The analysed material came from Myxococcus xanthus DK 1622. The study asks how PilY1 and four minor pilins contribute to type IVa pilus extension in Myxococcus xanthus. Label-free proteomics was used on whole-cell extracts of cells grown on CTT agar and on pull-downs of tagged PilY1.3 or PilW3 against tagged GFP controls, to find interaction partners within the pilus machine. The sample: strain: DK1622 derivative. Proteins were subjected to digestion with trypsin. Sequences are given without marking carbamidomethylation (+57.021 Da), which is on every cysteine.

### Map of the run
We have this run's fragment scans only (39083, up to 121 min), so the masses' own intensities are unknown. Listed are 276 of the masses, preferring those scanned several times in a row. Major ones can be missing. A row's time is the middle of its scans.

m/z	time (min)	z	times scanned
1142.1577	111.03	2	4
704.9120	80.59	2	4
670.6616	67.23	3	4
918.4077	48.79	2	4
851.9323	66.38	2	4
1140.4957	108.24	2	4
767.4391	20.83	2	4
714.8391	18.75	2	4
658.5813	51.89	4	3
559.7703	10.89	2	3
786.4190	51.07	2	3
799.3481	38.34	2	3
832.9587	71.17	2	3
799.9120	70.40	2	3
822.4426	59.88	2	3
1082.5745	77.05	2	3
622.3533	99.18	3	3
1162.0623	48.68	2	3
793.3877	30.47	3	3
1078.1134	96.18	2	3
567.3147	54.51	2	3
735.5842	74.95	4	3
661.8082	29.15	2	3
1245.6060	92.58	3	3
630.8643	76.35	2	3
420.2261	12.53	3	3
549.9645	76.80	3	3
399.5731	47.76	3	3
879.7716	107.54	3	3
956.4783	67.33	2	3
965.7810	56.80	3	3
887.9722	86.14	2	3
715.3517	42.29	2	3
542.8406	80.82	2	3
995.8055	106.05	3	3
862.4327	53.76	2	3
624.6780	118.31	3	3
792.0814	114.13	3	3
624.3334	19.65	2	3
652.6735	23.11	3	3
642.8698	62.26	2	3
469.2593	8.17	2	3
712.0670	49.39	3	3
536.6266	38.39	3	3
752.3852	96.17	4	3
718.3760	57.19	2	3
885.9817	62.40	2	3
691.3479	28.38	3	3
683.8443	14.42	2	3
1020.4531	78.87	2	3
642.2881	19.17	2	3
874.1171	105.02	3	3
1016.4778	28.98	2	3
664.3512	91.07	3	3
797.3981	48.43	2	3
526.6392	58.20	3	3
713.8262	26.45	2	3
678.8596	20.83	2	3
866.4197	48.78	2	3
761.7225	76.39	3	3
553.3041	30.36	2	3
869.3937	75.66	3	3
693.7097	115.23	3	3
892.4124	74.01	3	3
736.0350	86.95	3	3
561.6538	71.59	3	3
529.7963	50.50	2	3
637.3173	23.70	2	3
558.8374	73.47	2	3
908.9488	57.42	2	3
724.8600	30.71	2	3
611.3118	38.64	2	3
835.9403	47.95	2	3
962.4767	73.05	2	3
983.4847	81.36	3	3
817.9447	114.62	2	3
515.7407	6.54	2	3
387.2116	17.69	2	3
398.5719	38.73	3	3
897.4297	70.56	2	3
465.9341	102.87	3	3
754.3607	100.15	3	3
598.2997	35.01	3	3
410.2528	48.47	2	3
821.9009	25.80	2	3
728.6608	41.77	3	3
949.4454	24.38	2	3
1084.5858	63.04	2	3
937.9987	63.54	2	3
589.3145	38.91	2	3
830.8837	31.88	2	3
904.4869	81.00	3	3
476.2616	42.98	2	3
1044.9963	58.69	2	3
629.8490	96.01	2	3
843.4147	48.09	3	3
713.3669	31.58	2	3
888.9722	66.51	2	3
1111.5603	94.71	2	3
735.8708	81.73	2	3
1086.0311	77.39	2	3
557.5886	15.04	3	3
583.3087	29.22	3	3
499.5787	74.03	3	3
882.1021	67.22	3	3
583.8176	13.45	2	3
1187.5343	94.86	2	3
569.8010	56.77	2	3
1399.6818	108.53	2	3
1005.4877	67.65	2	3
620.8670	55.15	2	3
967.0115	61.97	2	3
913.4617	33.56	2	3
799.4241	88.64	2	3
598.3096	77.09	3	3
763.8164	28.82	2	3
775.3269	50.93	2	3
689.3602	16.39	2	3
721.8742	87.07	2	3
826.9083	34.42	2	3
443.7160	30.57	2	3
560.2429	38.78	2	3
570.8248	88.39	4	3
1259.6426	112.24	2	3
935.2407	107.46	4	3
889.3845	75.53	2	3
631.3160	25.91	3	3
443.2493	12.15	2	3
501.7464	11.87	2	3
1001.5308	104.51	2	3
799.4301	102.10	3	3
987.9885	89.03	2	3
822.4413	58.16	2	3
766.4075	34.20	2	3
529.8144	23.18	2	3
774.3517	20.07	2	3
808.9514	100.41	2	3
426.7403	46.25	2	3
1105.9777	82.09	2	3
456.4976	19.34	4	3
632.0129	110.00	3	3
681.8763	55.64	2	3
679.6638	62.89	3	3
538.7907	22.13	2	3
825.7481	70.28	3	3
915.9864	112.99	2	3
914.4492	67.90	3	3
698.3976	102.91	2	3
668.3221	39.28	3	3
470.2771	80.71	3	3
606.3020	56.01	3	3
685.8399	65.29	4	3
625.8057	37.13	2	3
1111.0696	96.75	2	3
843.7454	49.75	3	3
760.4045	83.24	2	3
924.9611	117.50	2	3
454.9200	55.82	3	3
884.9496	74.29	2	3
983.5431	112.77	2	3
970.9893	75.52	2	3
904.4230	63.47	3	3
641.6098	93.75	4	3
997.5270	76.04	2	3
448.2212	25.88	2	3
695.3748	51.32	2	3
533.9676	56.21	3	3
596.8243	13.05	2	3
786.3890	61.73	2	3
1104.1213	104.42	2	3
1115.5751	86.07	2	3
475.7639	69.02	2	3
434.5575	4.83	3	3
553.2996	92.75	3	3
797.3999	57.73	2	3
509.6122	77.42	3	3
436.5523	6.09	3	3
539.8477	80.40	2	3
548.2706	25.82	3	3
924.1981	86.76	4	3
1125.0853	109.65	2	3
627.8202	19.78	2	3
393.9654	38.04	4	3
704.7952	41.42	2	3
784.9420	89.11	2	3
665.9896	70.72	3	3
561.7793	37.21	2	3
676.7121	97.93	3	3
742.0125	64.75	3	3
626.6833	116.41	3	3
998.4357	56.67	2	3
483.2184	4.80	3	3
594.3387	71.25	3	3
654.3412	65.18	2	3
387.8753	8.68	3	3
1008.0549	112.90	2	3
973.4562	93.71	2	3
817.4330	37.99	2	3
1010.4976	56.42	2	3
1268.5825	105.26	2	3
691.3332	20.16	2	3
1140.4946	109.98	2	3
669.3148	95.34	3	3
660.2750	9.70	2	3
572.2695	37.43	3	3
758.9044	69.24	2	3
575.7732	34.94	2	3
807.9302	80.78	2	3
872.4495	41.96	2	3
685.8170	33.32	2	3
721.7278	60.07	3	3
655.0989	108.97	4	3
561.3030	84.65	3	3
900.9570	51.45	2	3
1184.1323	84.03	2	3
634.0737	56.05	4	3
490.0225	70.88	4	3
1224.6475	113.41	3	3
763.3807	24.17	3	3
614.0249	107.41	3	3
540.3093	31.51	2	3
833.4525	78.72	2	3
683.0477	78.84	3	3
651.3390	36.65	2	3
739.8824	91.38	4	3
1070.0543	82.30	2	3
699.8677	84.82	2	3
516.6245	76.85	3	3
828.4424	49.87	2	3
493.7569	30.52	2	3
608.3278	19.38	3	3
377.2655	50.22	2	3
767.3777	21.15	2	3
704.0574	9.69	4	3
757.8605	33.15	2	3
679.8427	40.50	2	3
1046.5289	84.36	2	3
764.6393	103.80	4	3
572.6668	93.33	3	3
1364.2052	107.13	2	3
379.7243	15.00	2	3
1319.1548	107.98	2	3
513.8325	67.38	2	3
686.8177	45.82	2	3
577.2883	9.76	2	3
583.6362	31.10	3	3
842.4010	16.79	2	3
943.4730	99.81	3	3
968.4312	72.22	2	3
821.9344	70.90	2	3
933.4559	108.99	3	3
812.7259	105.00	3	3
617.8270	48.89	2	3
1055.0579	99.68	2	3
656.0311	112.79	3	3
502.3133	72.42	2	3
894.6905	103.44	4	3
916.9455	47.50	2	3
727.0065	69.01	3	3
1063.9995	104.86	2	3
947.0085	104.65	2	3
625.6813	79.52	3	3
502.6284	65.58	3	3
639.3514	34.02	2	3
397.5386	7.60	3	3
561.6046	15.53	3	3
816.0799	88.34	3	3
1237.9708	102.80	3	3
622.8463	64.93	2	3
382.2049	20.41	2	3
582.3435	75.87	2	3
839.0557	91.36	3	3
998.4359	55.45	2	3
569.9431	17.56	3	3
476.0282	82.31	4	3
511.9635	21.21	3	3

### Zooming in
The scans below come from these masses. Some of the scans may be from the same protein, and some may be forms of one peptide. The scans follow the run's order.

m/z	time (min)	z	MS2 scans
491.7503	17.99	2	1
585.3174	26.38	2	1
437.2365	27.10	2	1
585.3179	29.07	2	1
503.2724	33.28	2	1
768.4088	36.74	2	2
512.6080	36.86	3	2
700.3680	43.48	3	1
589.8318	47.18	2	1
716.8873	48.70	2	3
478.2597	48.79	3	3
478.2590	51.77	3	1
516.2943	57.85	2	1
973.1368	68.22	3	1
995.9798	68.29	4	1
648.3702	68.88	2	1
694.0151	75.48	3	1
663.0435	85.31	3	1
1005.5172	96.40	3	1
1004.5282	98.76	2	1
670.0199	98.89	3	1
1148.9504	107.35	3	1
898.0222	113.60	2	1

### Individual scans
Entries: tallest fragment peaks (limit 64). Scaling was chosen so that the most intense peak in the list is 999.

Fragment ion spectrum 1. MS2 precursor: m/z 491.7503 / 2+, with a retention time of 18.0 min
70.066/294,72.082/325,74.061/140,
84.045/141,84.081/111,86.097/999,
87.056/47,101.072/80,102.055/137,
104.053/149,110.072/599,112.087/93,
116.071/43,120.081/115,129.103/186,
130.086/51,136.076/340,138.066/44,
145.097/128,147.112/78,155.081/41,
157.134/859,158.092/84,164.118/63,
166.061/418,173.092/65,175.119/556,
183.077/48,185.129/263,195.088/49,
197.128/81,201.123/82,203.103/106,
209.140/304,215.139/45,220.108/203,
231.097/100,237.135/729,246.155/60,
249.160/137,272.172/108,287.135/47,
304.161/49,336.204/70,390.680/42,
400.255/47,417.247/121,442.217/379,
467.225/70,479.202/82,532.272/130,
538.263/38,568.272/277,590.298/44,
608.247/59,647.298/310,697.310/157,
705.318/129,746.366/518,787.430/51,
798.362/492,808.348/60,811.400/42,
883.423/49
Proposed peptides:
- VHVDDLER (prob. 0.99)
Peak labels:
72.082	imm(V)
84.045	imm(E-H2O)
86.097	imm(L/I)
102.055	imm(E)
110.072	imm(H)
112.087	imm(R-NH3)
158.092	y1-NH3
175.119	y1
209.140	a2
237.135	b2
287.135	y2-NH3
304.161	y2
336.204	b3
417.247	y3
442.217	y7++
532.272	y4
647.298	y5
746.366	y6
883.423	y7

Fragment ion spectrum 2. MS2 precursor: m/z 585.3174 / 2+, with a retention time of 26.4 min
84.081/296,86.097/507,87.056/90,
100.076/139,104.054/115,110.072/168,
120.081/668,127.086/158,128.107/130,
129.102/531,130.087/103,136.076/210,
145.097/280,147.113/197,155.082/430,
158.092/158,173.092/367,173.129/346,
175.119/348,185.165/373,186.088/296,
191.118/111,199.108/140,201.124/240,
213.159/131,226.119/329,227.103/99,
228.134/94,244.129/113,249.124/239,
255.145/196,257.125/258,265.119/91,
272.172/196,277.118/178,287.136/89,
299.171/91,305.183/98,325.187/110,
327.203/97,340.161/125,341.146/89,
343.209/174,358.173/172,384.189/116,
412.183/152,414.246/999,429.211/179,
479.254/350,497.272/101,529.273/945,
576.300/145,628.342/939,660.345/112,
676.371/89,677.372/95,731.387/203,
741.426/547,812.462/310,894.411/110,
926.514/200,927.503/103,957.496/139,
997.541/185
Proposed peptides:
- ATANALVN[+0.9840]AAPR (prob. 0.99)
Peak labels:
86.097	imm(L/I)
87.056	imm(N)
145.097	a2
155.082	b2-H2O
158.092	y1-NH3
173.092	b2
175.119	y1
185.165	int. LV-CO
186.088	int. AN
213.159	int. LV
226.119	b3-H2O
244.129	b3
255.145	y2-NH3
257.125	int. ANA
272.172	y2
287.136	int. TAN
299.171	int. NAL
340.161	b4-H2O
341.146	b4-NH3
343.209	y3
358.173	b4
412.183	b5-NH3
414.246	y4
429.211	b5
529.273	y5
628.342	y6
741.426	y7
812.462	y8
926.514	y9
997.541	y10

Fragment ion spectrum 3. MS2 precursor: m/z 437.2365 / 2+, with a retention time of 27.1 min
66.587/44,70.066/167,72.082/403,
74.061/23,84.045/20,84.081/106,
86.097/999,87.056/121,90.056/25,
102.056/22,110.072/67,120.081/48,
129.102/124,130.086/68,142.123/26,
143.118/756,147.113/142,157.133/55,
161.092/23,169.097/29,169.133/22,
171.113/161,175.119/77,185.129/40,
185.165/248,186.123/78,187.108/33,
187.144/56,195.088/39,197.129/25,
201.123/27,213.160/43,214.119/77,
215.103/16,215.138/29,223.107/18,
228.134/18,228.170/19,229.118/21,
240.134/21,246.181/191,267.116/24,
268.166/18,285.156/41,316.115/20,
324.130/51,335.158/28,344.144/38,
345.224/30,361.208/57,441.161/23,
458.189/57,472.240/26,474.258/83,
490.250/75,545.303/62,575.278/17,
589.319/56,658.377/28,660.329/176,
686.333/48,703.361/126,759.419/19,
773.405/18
Proposed peptides:
- GLNVEDVK (prob. 0.99)
Peak labels:
72.082	imm(V)
84.045	imm(E-H2O)
84.081	imm(K-NH3)
86.097	imm(L/I)
87.056	imm(N)
102.056	imm(E)
129.102	y1-H2O
130.086	y1-NH3
143.118	a2
147.113	y1
171.113	b2
186.123	int. NV-CO
187.108	int. DV-CO
201.123	int. VE-CO
214.119	int. NV
215.103	int. DV
228.134	int. LN
228.170	y2-H2O
229.118	int. VE
246.181	y2
285.156	b3
344.144	int. VED
361.208	y3
458.189	int. NVED
472.240	y4-H2O
490.250	y4
589.319	y5
686.333	y6-NH3
703.361	y6

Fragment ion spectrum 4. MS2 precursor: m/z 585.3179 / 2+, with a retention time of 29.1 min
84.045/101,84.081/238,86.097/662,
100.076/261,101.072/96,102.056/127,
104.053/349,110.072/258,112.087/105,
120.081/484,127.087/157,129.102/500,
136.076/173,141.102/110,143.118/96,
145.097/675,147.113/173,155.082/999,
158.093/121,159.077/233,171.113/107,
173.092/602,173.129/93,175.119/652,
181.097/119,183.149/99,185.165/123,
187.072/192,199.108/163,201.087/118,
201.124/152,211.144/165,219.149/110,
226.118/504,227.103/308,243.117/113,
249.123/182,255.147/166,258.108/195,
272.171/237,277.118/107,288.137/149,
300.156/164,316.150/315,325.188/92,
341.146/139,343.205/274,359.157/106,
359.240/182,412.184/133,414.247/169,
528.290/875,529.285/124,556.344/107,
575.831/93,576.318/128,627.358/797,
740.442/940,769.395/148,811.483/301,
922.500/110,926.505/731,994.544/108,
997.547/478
The same precursor as scan 2, but 3 min later. A modification may sit on another residue here, which would move the fragments between the two sites. Shared peaks include that scan's b2, y1, y2, y3, y4, y9 and y10.
Proposed peptides:
- ATAN[+0.9840]ALVNAAPR (prob. 0.99)
Peak labels:
86.097	imm(L/I)
112.087	imm(R-NH3)
145.097	a2
155.082	b2-H2O
158.093	y1-NH3
159.077	int. AN[+0.9840]-CO
173.092	b2
175.119	y1
187.072	int. AN[+0.9840]
226.118	b3-H2O
255.147	y2-NH3
258.108	int. AN[+0.9840]A
272.171	y2
300.156	int. N[+0.9840]AL
341.146	b4-H2O
343.205	y3
359.157	b4
412.184	b5-H2O
414.247	y4
528.290	y5
576.318	p-H2O++
627.358	y6
740.442	y7
811.483	y8
926.505	y9
997.547	y10

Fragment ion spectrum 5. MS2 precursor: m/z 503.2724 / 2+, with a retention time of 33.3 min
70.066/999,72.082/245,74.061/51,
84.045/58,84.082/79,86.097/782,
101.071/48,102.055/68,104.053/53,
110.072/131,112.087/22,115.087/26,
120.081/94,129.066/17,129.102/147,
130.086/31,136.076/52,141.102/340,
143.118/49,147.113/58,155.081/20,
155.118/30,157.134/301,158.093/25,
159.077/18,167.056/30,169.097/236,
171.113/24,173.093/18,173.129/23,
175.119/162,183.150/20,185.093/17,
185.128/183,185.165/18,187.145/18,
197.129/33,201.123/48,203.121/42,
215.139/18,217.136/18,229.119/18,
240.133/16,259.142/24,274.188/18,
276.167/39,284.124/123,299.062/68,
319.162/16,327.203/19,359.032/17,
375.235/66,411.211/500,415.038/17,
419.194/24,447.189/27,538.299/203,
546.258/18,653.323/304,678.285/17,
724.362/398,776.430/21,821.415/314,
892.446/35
Proposed peptides:
- IAPADYVTR (prob. 0.99)
Peak labels:
70.066	imm(P)
72.082	imm(V)
74.061	imm(T)
86.097	imm(L/I)
112.087	imm(R-NH3)
136.076	imm(Y)
141.102	int. AP-CO
157.134	a2
158.093	y1-NH3
169.097	int. AP
173.129	int. VT-CO
175.119	y1
185.128	b2
201.123	int. VT
240.133	int. APA
259.142	y2-NH3
276.167	y2
284.124	int. PAD
375.235	y3
411.211	y7++
447.189	int. PADY
538.299	y4
546.258	int. PADYV
653.323	y5
724.362	y6
821.415	y7
892.446	y8

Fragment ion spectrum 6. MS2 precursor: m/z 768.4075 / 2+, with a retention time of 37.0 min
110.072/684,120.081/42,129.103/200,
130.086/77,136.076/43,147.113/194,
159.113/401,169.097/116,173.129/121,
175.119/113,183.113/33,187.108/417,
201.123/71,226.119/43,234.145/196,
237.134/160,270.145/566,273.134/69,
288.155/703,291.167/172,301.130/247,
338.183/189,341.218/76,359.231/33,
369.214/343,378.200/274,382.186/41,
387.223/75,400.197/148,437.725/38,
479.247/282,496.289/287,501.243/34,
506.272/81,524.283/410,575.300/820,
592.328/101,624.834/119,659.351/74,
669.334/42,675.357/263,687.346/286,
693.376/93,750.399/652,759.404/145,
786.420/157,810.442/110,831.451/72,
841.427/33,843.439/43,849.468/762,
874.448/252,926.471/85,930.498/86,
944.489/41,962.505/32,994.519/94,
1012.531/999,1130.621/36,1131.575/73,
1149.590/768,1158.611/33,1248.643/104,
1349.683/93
Proposed peptides:
- SVTVHYVGTLTSGSK (prob. 0.99)
Peak labels:
110.072	imm(H)
129.103	y1-H2O
130.086	y1-NH3
136.076	imm(Y)
147.113	y1
159.113	a2
169.097	b2-H2O
173.129	int. VT-CO
183.113	int. VT-H2O
187.108	b2
201.123	int. VT
234.145	y2
237.134	int. VH
270.145	b3-H2O
273.134	int. HY-CO
288.155	b3
291.167	y3
301.130	int. HY
338.183	int. TVH
359.231	a4
369.214	b4-H2O
378.200	y4
387.223	b4
400.197	int. VHY
479.247	y5
496.289	a5
501.243	int. TVHY
506.272	b5-H2O
524.283	b5
575.300	y11++
592.328	y6
624.834	y12++
659.351	a6
669.334	b6-H2O
675.357	y13++
687.346	b6
693.376	y7
750.399	y8
759.404	p-H2O++
786.420	b7
831.451	y9-H2O
843.439	b8
849.468	y9
926.471	b9-H2O
944.489	b9
994.519	y10-H2O
1012.531	y10
1130.621	a11
1131.575	y11-H2O
1149.590	y11
1158.611	b11

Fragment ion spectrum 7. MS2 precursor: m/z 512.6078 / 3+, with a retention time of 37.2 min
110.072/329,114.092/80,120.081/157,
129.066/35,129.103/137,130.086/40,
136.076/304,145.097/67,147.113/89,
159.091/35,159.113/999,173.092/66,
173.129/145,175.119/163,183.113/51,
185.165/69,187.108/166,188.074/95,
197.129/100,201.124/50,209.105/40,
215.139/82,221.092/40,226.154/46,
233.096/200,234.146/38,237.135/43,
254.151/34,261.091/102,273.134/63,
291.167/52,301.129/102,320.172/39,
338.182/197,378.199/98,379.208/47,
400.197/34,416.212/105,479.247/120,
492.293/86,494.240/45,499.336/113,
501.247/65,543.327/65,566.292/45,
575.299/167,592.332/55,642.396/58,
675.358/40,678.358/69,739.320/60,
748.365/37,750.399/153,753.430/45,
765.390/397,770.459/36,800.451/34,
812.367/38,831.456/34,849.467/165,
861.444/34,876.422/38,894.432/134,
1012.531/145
Same neutral mass as scan 6, at another charge and at about the same time. Shared peaks include that scan's y4, y5, y6, y8, y9, y10, y11++ and y13++.
Proposed peptides:
- SVTVHYVGTLTSGSK (prob. 0.99)
Peak labels:
110.072	imm(H)
129.103	y1-H2O
130.086	y1-NH3
136.076	imm(Y)
147.113	y1
159.113	a2
173.129	int. VT-CO
183.113	int. VT-H2O
187.108	b2
197.129	int. TL-H2O
201.124	int. VT
215.139	int. TL
234.146	y2
237.135	int. VH
273.134	int. HY-CO
291.167	y3
301.129	int. HY
320.172	int. TVH-H2O
338.182	int. TVH
378.199	y4
400.197	int. VHY
479.247	y5
501.247	int. TVHY
566.292	y11-H2O++
575.299	y11++
592.332	y6
675.358	y13++
750.399	y8
831.456	y9-H2O
849.467	y9
1012.531	y10

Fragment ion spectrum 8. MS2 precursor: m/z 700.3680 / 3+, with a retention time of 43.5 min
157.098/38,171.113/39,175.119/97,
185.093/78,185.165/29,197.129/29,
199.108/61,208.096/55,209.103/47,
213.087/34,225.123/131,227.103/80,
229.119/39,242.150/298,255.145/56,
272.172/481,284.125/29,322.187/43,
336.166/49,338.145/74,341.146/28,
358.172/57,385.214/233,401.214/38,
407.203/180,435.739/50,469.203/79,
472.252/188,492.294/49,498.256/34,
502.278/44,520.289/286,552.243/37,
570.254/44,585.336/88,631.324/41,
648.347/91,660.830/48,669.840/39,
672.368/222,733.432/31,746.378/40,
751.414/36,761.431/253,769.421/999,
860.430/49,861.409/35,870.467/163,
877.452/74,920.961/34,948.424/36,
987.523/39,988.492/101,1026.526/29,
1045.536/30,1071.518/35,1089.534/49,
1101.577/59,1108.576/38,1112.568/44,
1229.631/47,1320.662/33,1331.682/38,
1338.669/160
Proposed peptides:
- LQPTHALPEGGQTPSIAEPR (prob. 0.99)
Peak labels:
157.098	int. PS-CO
171.113	int. PT-CO
175.119	y1
185.093	int. PS
199.108	int. PT
209.103	int. HA
225.123	b2-NH3
227.103	int. PE
242.150	b2
255.145	y2-NH3
272.172	y2
284.125	int. PEG
322.187	int. HAL
336.166	int. PTH
341.146	int. PEGG
385.214	y7++
401.214	y3
407.203	int. PTHA
435.739	y8++
469.203	int. PEGGQ
472.252	y4
498.256	int. PSIAE
520.289	int. PTHAL
570.254	int. PEGGQT
585.336	y5
631.324	b6-NH3
648.347	b6
660.830	y13-H2O++
669.840	y13++
672.368	y6
733.432	a7
751.414	y7-H2O
761.431	b7
769.421	y7
870.467	y8
920.961	y18-NH3++
987.523	b9
1101.577	b11
1112.568	y11
1229.631	b12
1320.662	y13-H2O
1338.669	y13

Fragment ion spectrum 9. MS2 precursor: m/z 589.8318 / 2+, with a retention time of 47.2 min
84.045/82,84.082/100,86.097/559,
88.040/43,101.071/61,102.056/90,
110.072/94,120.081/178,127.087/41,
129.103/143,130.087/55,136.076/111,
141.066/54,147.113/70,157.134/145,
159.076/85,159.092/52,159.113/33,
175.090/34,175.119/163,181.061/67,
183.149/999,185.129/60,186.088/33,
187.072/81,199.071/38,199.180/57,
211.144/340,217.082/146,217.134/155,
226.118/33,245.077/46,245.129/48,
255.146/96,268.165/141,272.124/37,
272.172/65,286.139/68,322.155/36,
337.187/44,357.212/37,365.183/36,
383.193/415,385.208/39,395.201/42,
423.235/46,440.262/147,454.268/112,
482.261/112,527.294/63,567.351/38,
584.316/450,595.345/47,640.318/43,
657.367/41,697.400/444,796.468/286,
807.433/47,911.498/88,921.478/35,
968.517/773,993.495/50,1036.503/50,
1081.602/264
Proposed peptides:
- PLGDVLGSPAPR (prob. 0.99)
Peak labels:
86.097	imm(L/I)
88.040	imm(D)
175.119	y1
183.149	a2
211.144	b2
255.146	y2-NH3
268.165	b3
272.124	int. GDV
272.172	y2
286.139	int. LGD
357.212	int. VLGS
365.183	b4-H2O
383.193	b4
385.208	int. LGDV
423.235	y4-NH3
440.262	y4
454.268	a5
482.261	b5
527.294	y5
567.351	a6
584.316	y6
595.345	b6
697.400	y7
796.468	y8
911.498	y9
968.517	y10
1081.602	y11

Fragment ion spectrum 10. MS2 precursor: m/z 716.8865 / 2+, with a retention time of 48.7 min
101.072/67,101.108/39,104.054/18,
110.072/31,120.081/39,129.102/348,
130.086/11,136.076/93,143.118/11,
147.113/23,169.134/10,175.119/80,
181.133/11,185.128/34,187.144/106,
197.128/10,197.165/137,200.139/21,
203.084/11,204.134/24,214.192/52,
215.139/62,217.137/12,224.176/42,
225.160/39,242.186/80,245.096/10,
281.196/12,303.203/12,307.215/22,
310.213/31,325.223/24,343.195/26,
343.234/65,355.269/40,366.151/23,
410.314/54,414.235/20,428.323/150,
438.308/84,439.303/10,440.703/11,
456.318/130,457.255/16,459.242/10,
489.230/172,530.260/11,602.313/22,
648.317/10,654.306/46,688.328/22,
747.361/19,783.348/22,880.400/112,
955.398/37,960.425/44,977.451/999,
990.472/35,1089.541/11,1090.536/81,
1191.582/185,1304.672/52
Proposed peptides:
- KLTIPPEMGYGAR (prob. 0.99)
Peak labels:
101.108	a1
104.054	imm(M)
136.076	imm(Y)
175.119	y1
187.144	int. LT-CO
197.128	int. LT-H2O
214.192	a2
215.139	int. LT
224.176	b2-H2O
225.160	b2-NH3
242.186	b2
325.223	b3-H2O
343.234	b3
428.323	a4
438.308	b4-H2O
440.703	y8++
456.318	b4
489.230	y9++
654.306	y6
783.348	y7
880.400	y8
960.425	y9-NH3
977.451	y9
1090.536	y10
1191.582	y11
1304.672	y12

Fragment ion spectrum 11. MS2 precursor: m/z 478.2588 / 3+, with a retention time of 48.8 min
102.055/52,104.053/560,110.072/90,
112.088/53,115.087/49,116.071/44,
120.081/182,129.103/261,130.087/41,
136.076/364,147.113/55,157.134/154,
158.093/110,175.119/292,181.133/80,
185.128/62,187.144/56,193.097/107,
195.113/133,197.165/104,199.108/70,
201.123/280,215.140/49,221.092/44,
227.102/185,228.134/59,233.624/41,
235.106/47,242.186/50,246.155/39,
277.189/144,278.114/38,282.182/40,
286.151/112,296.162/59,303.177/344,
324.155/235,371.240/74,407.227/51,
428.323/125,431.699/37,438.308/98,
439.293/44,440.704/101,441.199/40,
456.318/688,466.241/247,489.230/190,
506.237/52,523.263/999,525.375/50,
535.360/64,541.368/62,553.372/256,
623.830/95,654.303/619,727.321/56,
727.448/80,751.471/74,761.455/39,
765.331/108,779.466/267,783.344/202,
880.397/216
The same neutral mass as scan 10, in a different charge state and at about the same time. The peaks in common include that scan's b2, b4, y1, y6, y7, y8, y8++ and y9++.
Proposed peptides:
- KLTIPPEMGYGAR (prob. 0.99)
Peak labels:
102.055	imm(E)
104.053	imm(M)
112.088	imm(R-NH3)
136.076	imm(Y)
158.093	y1-NH3
175.119	y1
187.144	int. LT-CO
193.097	int. GY-CO
195.113	int. PP
199.108	int. PE-CO
215.140	int. LT
221.092	int. GY
227.102	int. PE
233.624	y4++
242.186	b2
246.155	y2
277.189	b5++
278.114	int. GYG
286.151	y3-NH3
303.177	y3
324.155	int. PPE
428.323	a4
431.699	y8-H2O++
438.308	b4-H2O
439.293	b4-NH3
440.704	y8++
456.318	b4
466.241	y4
489.230	y9++
506.237	y5-NH3
523.263	y5
525.375	a5
535.360	b5-H2O
553.372	b5
654.303	y6
751.471	a7
761.455	b7-H2O
765.331	y7-H2O
779.466	b7
783.344	y7
880.397	y8

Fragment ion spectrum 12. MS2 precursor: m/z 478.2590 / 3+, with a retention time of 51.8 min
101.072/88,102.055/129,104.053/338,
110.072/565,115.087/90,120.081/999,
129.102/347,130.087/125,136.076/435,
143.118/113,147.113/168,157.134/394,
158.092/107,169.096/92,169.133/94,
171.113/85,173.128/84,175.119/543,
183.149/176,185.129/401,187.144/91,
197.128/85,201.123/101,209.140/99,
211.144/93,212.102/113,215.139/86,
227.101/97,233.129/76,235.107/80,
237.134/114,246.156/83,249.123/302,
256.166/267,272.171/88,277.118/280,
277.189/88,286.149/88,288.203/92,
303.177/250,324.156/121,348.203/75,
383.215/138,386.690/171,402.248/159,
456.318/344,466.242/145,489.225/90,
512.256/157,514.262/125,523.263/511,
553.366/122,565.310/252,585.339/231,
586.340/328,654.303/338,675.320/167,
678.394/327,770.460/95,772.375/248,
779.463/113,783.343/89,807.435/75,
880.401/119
The same precursor as scan 11, but 3 min later. Shared peaks include that scan's y2, y3, y4, y5, y6, y7, y8 and y9++.
Proposed peptides:
- KLTIPPEMGYGAR (prob. 0.99)
Peak labels:
102.055	imm(E)
104.053	imm(M)
136.076	imm(Y)
158.092	y1-NH3
175.119	y1
246.156	y2
277.189	b5++
286.149	y3-NH3
303.177	y3
324.156	int. PPE
456.318	b4
466.242	y4
489.225	y9++
523.263	y5
553.366	b5
654.303	y6
779.463	b7
783.343	y7
880.401	y8

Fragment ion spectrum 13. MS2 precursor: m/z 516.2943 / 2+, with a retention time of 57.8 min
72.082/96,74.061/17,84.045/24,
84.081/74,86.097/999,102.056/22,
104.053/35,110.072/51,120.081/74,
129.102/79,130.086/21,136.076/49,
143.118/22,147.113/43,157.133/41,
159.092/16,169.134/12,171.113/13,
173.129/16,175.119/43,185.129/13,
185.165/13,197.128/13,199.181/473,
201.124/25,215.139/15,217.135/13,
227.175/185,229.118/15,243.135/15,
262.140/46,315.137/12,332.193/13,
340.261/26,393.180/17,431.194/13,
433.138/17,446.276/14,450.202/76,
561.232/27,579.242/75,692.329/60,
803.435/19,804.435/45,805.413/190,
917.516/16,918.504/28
Proposed peptides:
- IILIEGMDK (prob. 0.99)
Peak labels:
84.045	imm(E-H2O)
84.081	imm(K-NH3)
86.097	imm(L/I)
102.056	imm(E)
104.053	imm(M)
129.102	y1-H2O
130.086	y1-NH3
147.113	y1
199.181	a2
215.139	int. IE-CO
227.175	b2
243.135	int. IE
262.140	y2
340.261	b3
393.180	y3
431.194	int. IEGM
433.138	int. EGMD
450.202	y4
561.232	y5-H2O
579.242	y5
692.329	y6
805.413	y7
918.504	y8

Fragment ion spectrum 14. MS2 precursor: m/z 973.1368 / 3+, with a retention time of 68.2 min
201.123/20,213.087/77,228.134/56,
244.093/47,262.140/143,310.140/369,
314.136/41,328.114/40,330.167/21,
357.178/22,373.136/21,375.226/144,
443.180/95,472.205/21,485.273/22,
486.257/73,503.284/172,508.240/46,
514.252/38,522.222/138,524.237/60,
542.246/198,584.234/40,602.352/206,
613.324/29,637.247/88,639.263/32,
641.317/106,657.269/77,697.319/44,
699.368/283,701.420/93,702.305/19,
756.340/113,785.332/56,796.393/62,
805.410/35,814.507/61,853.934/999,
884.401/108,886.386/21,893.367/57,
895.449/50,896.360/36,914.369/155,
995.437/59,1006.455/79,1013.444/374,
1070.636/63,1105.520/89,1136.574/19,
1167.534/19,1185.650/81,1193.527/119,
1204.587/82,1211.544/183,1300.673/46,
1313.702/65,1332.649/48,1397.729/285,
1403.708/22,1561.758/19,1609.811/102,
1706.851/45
Proposed peptides:
- VPDTEVDQEPTPPDPN[+0.9840]DQQLVVQLDK (prob. 0.99)
Peak labels:
213.087	int. PD
228.134	int. VQ
244.093	int. DQ
262.140	y2
310.140	int. PPD
314.136	int. PDT
328.114	int. DPN[+0.9840]
330.167	int. TEV
357.178	int. QLD
373.136	int. DQE
375.226	y3
443.180	int. PDTE
472.205	int. EVDQ
485.273	y4-H2O
486.257	y4-NH3
503.284	y4
508.240	int. PTPPD
514.252	a5
522.222	int. PPDPN[+0.9840]
524.237	b5-H2O
542.246	b5
584.234	int. PN[+0.9840]DQQ
602.352	y5
613.324	a6
637.247	int. PPDPN[+0.9840]D
641.317	b6
657.269	int. PDTEVD
697.319	int. PN[+0.9840]DQQL
699.368	y12++
701.420	y6
756.340	b7
805.410	y14++
814.507	y7
853.934	y15++
884.401	b8
895.449	y16-H2O++
995.437	b9-H2O
1013.444	b9
1185.650	y10
1193.527	b11-H2O
1211.544	b11
1300.673	y11
1397.729	y12
1609.811	y14
1706.851	y15

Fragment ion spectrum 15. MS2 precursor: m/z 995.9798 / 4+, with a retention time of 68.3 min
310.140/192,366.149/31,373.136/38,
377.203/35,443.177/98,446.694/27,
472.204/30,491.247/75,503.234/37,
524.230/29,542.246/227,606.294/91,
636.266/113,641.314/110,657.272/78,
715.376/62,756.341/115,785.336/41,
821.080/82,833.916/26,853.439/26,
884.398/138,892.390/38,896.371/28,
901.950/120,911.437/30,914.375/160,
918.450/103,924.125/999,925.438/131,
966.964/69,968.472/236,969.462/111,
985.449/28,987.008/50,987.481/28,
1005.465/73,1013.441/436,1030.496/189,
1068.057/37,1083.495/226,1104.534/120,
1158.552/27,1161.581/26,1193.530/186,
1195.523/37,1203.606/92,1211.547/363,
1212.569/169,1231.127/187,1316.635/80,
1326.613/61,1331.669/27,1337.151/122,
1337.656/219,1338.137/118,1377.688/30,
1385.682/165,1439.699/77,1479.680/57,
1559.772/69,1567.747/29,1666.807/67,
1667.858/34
Compared with scan 14, this peptide measures about 1063.50 Da heavier. Recurring here: scan 14's b5, b6, b7, b8, b9 and b11. Moved by the same mass, divided by the ion's charge: scan 14's y12++ to 1231.127 (y22++ here), y14++ to 1337.151 (y24++ here), y15++ to 1385.682 (y25++ here).
Proposed peptides:
- VPDTEVDQEPTPPDPNDQQLVVQLDKDGGYSINTEK (prob. 0.98)
Peak labels:
310.140	int. PPD
373.136	int. DQE
377.203	y3
443.177	int. PDTE
472.204	int. EVDQ
491.247	y4
524.230	b5-H2O
542.246	b5
606.294	y11++
636.266	int. PPDPND
641.314	b6
657.272	int. PDTEVD
756.341	b7
821.080	y22+++
833.916	y15++
884.398	b8
911.437	y8
924.125	y25+++
968.472	y9
985.449	a9
1013.441	b9
1068.057	y19++
1083.495	y10
1193.530	b11-H2O
1211.547	b11
1231.127	y22++
1326.613	y12
1337.151	y24++
1337.656	y24++ isotope
1385.682	y25++
1439.699	y13
1567.747	y14
1666.807	y15
Looks chimeric with: MAYFYGTQPSMPDGTLGR, charge 2, m/z 996.45; its peaks: b3 366.149, y7 715.376, y10 1030.496, y11 1158.552, y13 1316.635, y14 1479.680

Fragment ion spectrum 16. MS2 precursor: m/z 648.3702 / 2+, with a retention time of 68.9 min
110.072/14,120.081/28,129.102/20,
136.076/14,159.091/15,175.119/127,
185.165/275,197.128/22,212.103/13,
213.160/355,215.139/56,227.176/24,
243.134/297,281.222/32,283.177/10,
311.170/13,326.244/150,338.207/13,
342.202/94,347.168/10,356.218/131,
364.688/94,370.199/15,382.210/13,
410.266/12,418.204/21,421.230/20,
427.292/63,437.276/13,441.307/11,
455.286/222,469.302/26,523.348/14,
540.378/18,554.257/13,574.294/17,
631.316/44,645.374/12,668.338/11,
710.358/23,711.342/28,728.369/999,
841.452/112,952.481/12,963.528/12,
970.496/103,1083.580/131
Proposed peptides:
- LVLEIPGGVAGDR (prob. 0.99)
Peak labels:
175.119	y1
185.165	a2
212.103	int. PGG
213.160	b2
215.139	int. LE-CO
243.134	int. LE
311.170	int. PGGV
326.244	b3
338.207	int. LEI-H2O
342.202	int. VLE
347.168	y3
356.218	int. LEI
364.688	y8++
382.210	int. PGGVA
418.204	y4
421.230	y9++
427.292	a4
437.276	b4-H2O
455.286	b4
574.294	y6
631.316	y7
710.358	y8-H2O
711.342	y8-NH3
728.369	y8
841.452	y9
952.481	y10-H2O
970.496	y10
1083.580	y11

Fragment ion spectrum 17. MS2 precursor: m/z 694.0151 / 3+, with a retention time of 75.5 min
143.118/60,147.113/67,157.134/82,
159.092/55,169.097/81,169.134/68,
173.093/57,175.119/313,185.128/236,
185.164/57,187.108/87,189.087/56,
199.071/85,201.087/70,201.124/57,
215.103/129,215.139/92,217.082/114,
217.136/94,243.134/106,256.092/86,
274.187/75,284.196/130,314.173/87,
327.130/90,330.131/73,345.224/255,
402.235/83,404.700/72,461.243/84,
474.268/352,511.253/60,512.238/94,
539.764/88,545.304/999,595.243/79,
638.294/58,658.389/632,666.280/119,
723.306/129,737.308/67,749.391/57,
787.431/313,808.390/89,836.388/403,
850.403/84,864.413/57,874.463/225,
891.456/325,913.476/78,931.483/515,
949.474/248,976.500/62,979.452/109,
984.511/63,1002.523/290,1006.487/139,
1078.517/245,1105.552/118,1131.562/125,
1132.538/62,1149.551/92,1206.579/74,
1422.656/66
Proposed peptides:
- VDDAGHAGLLEAGSEIAEAVR (prob. 0.99)
Peak labels:
173.093	int. EA-CO
175.119	y1
187.108	a2
189.087	int. SE-CO
199.071	int. SE-H2O
201.087	int. EA
215.103	b2
215.139	int. LE-CO
217.082	int. SE
243.134	int. LE
274.187	y2
314.173	int. LEA
330.131	b3
345.224	y3
474.268	y4
539.764	b11++
545.304	y5
595.243	b6
638.294	b14-H2O++
658.389	y6
666.280	b7
723.306	b8
787.431	y7
808.390	a9
836.388	b9
874.463	y8
913.476	y9-H2O
931.483	y9
949.474	b10
984.511	y10-H2O
1002.523	y10
1078.517	b11
1131.562	y11
1149.551	b12
1206.579	b13
1422.656	b15
Looks chimeric with: LAVVDPETFELR, charge 2, m/z 694.88; its peaks: b2 185.128, b3 284.196, y7 891.456, y8 1006.487, y9 1105.552

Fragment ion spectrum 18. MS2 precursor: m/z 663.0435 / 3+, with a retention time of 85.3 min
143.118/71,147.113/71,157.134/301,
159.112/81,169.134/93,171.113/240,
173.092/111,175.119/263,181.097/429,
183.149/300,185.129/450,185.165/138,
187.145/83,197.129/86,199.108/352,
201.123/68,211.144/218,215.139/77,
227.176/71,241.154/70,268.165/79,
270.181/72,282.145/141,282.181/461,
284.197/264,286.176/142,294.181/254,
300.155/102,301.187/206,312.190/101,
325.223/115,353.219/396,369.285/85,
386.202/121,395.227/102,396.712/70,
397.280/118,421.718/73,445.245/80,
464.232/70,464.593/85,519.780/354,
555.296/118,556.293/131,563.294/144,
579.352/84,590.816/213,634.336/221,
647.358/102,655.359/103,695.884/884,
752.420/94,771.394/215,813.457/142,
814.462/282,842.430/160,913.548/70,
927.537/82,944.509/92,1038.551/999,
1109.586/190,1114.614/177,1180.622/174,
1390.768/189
Proposed peptides:
- LATPTLPLAAPVAHAVMASR (prob. 0.99)
Peak labels:
143.118	int. VA-CO
157.134	a2
169.134	int. PV-CO
171.113	int. VA
173.092	int. AT
175.119	y1
181.097	int. TP-H2O
183.149	int. LP-CO
185.129	b2
187.145	int. TL-CO
197.129	int. PV
199.108	int. TP
211.144	int. LP
215.139	int. TL
268.165	b3-H2O
282.145	int. TPT-H2O
282.181	int. PLA
286.176	b3
294.181	int. PTL-H2O
300.155	int. TPT
312.190	int. PTL
353.219	int. PLAA
386.202	y7++
421.718	y8++
464.232	y4
519.780	y10++
555.296	y11++
563.294	y5
579.352	b6-H2O
590.816	y12++
634.336	y6
647.358	y13++
695.884	y14++
752.420	y15++
771.394	y7
842.430	y8
1038.551	y10
1109.586	y11
1180.622	y12
1390.768	y14

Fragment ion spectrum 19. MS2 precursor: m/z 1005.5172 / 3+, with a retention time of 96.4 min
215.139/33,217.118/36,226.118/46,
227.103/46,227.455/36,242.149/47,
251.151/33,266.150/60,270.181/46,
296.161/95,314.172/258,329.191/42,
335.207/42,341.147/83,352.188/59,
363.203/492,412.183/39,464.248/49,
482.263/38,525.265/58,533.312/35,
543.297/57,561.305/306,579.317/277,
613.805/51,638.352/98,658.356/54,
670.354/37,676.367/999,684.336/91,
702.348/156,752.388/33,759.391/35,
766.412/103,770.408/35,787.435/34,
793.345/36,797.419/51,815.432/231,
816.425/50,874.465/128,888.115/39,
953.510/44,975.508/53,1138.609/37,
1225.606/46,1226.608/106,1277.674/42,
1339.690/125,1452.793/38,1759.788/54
Proposed peptides:
- VLGMATELPQN[+0.9840]AIIQGTSVDTPTPPPAPTP (prob. 0.80)
- VLGMATELPQ[+0.9840]NAIIQGTSVDTPTPPPAPTP (prob. 0.05)
Same sequence; the site is what is uncertain.
Peak labels for the first candidate:
217.118	y2
226.118	int. PQ
242.149	int. IQ
266.150	int. PPA
270.181	b3
296.161	y3-H2O
314.172	y3
341.147	int. PQN[+0.9840]
363.203	int. PPPA
412.183	int. PQN[+0.9840]A
464.248	y5-H2O
482.263	y5
525.265	int. PQN[+0.9840]AI
561.305	y6-H2O
579.317	y6
638.352	int. PQN[+0.9840]AII
658.356	y7-H2O
676.367	y7
684.336	b7-H2O
702.348	b7
787.435	a8
797.419	b8-H2O
815.432	b8
874.465	y9
975.508	y10
1226.608	b12
1339.690	b13
1452.793	b14

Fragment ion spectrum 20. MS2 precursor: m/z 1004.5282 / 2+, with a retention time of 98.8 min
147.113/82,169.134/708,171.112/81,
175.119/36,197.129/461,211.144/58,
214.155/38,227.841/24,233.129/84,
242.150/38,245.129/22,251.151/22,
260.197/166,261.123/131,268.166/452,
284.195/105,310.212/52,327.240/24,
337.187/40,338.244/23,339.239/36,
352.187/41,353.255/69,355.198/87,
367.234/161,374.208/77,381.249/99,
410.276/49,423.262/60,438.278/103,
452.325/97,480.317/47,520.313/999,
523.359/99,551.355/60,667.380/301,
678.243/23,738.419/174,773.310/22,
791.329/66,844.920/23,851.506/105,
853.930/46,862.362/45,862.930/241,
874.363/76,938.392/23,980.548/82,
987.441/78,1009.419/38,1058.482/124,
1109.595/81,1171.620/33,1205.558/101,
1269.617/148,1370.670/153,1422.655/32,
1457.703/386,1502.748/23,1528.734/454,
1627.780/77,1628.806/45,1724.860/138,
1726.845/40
Proposed peptides:
- LGLPVASTCEELAFPYLK (prob. 0.99)
Peak labels:
147.113	y1
169.134	int. PV-CO
171.112	b2
197.129	int. PV
211.144	int. LP
233.129	int. PY-CO
245.129	int. FP
260.197	y2
261.123	int. PY
268.166	int. GLP
284.195	b3
310.212	int. LPV
353.255	a4
355.198	int. PVAS
367.234	int. GLPV
374.208	int. PYL
381.249	b4
423.262	y3
452.325	a5
480.317	b5
520.313	y4
523.359	a6
551.355	b6
667.380	y5
738.419	y6
851.506	y7
853.930	y15-H2O++
862.930	y15++
980.548	y8
1109.595	y9
1269.617	y10
1370.670	y11
1457.703	y12
1528.734	y13
1724.860	y15

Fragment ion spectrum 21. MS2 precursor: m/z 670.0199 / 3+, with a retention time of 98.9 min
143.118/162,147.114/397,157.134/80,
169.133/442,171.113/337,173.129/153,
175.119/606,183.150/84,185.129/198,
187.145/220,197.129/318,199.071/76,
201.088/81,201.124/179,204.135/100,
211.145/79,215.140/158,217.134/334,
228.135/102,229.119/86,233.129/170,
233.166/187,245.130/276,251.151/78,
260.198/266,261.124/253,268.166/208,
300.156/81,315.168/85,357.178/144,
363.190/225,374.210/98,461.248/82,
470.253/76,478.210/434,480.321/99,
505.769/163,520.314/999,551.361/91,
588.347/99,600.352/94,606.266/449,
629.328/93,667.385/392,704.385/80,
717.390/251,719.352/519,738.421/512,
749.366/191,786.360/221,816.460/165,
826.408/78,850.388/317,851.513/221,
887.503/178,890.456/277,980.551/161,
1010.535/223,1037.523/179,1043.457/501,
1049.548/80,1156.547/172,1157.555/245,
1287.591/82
The same neutral mass as scan 20, in a different charge state and at about the same time. Recurring here: that scan's b6, y1, y2, y4, y5, y6, y7 and y8.
Proposed peptides:
- LGLPVASTCEELAFPYLK (prob. 0.99)
Peak labels:
143.118	a2
147.114	y1
171.113	b2
260.198	y2
268.166	int. GLP
374.210	int. PYL
480.321	b5
520.314	y4
551.361	b6
667.385	y5
738.421	y6
851.513	y7
980.551	y8
1157.555	b11

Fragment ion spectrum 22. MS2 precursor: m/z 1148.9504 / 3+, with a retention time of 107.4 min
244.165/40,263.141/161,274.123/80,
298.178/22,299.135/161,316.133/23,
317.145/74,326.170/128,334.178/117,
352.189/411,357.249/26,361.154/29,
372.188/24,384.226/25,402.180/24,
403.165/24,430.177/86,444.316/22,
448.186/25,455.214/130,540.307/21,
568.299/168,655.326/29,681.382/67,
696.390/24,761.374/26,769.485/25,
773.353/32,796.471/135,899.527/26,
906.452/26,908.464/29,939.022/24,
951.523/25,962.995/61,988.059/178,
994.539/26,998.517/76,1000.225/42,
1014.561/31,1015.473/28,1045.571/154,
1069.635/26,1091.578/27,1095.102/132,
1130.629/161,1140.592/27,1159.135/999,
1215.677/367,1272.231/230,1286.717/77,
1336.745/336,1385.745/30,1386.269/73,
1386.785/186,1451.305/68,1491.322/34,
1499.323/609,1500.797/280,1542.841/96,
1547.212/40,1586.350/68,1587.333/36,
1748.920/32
Proposed peptides:
- AAMSSPEVELIGAVDVQSGLVGRPLGDVLGSPAPR (prob. 0.90)
Peak labels:
274.123	b3
326.170	int. PEV
361.154	b4
372.188	int. VQSG
403.165	int. MSSP
430.177	b5-H2O
448.186	b5
455.214	int. PEVE
568.299	int. PEVEL
681.382	int. PEVELI
696.390	y14++
773.353	b8
796.471	y8
988.059	y20++
1015.473	b10
1045.571	y21++
1095.102	y22++
1130.629	y23++
1159.135	y24++
1215.677	y25++
1272.231	y26++
1336.745	y27++
1386.269	y28++
1499.323	y30++
1542.841	y31++
1586.350	y32++
1587.333	b33++

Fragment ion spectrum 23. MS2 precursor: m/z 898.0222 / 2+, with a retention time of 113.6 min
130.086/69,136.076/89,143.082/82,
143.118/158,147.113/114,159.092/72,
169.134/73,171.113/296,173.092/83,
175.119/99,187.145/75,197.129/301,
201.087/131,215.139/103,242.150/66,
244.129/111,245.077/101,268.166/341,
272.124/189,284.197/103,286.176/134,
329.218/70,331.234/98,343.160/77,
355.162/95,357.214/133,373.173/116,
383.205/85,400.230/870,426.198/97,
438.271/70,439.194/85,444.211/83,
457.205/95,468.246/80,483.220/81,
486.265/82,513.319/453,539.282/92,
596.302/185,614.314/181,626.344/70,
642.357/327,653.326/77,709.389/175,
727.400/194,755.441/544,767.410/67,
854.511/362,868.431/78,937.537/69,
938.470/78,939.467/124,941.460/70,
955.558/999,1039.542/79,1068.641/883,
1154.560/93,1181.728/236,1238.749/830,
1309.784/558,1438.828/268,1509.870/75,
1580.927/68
Proposed peptides:
- LTAAEAGLLTVLELPAGR (prob. 0.99)
Peak labels:
143.082	int. AA
143.118	int. GL-CO
171.113	int. GL
173.092	int. TA
175.119	y1
187.145	a2
197.129	b2-H2O
201.087	int. AE
215.139	b2
242.150	int. AGL
244.129	int. TAA
268.166	b3-H2O
272.124	int. AAE
284.197	int. GLL
286.176	b3
329.218	a4
343.160	int. AAEA
357.214	b4
373.173	int. TAAE
383.205	y4-NH3
400.230	y4
468.246	b5-H2O
513.319	y5
539.282	b6-H2O
596.302	b7-H2O
614.314	b7
642.357	y6
709.389	b8-H2O
727.400	b8
755.441	y7
854.511	y8
955.558	y9
1068.641	y10
1181.728	y11
1238.749	y12
1309.784	y13
1438.828	y14
1509.870	y15

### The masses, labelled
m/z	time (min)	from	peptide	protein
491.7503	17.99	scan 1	VHVDDLER	Hydrolase, alpha/beta fold family (Q1D5C1)
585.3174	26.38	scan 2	ATANALVN[+0.9840]AAPR	Uncharacterized protein (Q1D3D3)
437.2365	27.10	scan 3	GLNVEDVK	Peptidyl-prolyl cis-trans isomerase (Q1CXA7)
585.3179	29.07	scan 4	ATAN[+0.9840]ALVNAAPR	Uncharacterized protein (Q1D3D3)
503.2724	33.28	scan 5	IAPADYVTR	Biopolymer transport protein, ExbD/TolR family (Q1DCC0)
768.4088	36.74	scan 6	SVTVHYVGTLTSGSK	Peptidyl-prolyl cis-trans isomerase (Q1CXA7)
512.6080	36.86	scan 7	SVTVHYVGTLTSGSK	Peptidyl-prolyl cis-trans isomerase (Q1CXA7)
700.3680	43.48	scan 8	LQPTHALPEGGQTPSIAEPR	NADH:ubiquinone reductase (non-electrogenic) (Q1DCC4)
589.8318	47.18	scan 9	PLGDVLGSPAPR	Uncharacterized protein (Q1D3D3)
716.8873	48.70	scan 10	KLTIPPEMGYGAR	Peptidyl-prolyl cis-trans isomerase (Q1CXA7)
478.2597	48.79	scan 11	KLTIPPEMGYGAR	Peptidyl-prolyl cis-trans isomerase (Q1CXA7)
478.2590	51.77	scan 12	KLTIPPEMGYGAR	Peptidyl-prolyl cis-trans isomerase (Q1CXA7)
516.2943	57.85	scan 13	IILIEGMDK	NADH:ubiquinone reductase (non-electrogenic) (Q1DCC4)
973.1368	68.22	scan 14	VPDTEVDQEPTPPDPN[+0.9840]DQQLVVQLDK	Biopolymer transport protein, ExbD/TolR family (Q1DCC0)
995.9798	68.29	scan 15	VPDTEVDQEPTPPDPNDQQLVVQLDKDGGYSINTEK	Biopolymer transport protein, ExbD/TolR family (Q1DCC0)
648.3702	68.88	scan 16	LVLEIPGGVAGDR	Uncharacterized protein (Q1D3D3)
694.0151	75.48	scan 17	VDDAGHAGLLEAGSEIAEAVR	Hydrolase, alpha/beta fold family (Q1D5C1)
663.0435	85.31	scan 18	LATPTLPLAAPVAHAVMASR	Hydrolase, alpha/beta fold family (Q1D5C1)
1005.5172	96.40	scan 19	VLGMATELPQN[+0.9840]AIIQGTSVDTPTPPPAPTP (site uncertain)	Biopolymer transport protein, ExbD/TolR family (Q1DCC0)
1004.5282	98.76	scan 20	LGLPVASTCEELAFPYLK	Uncharacterized protein (Q1D3D3)
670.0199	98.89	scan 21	LGLPVASTCEELAFPYLK	Uncharacterized protein (Q1D3D3)
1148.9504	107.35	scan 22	AAMSSPEVELIGAVDVQSGLVGRPLGDVLGSPAPR	Uncharacterized protein (Q1D3D3)
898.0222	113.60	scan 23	LTAAEAGLLTVLELPAGR	Uncharacterized protein (Q1D3D3)

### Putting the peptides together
- Scans 1, 17 and 18: 3 peptides of Hydrolase, alpha/beta fold family (MXAN_3972, Q1D5C1). These scans cover residues 91-98, 170-189 and 279-299 of its 322 residues.
- Scans 2, 4, 9, 16, 20, 21, 22 and 23: 6 peptides of Uncharacterized protein (MXAN_4674, Q1D3D3). These scans cover residues 18-52, 92-109 and 283-325 of its 325 residues.
- Scans 3, 6, 7, 10, 11 and 12: 3 peptides of Peptidyl-prolyl cis-trans isomerase (MXAN_6849, Q1CXA7). These scans cover residues 2-9, 21-35 and 73-85 of its 107 residues.
- Scans 5, 14, 15 and 19: 4 peptides of Biopolymer transport protein, ExbD/TolR family (MXAN_1446, Q1DCC0). These scans cover residues 51-95 and 137-166 of its 166 residues.
- Scans 8 and 13: 2 peptides of NADH:ubiquinone reductase (non-electrogenic) (MXAN_1442, Q1DCC4). These scans cover residues 202-210 and 426-445 of its 461 residues.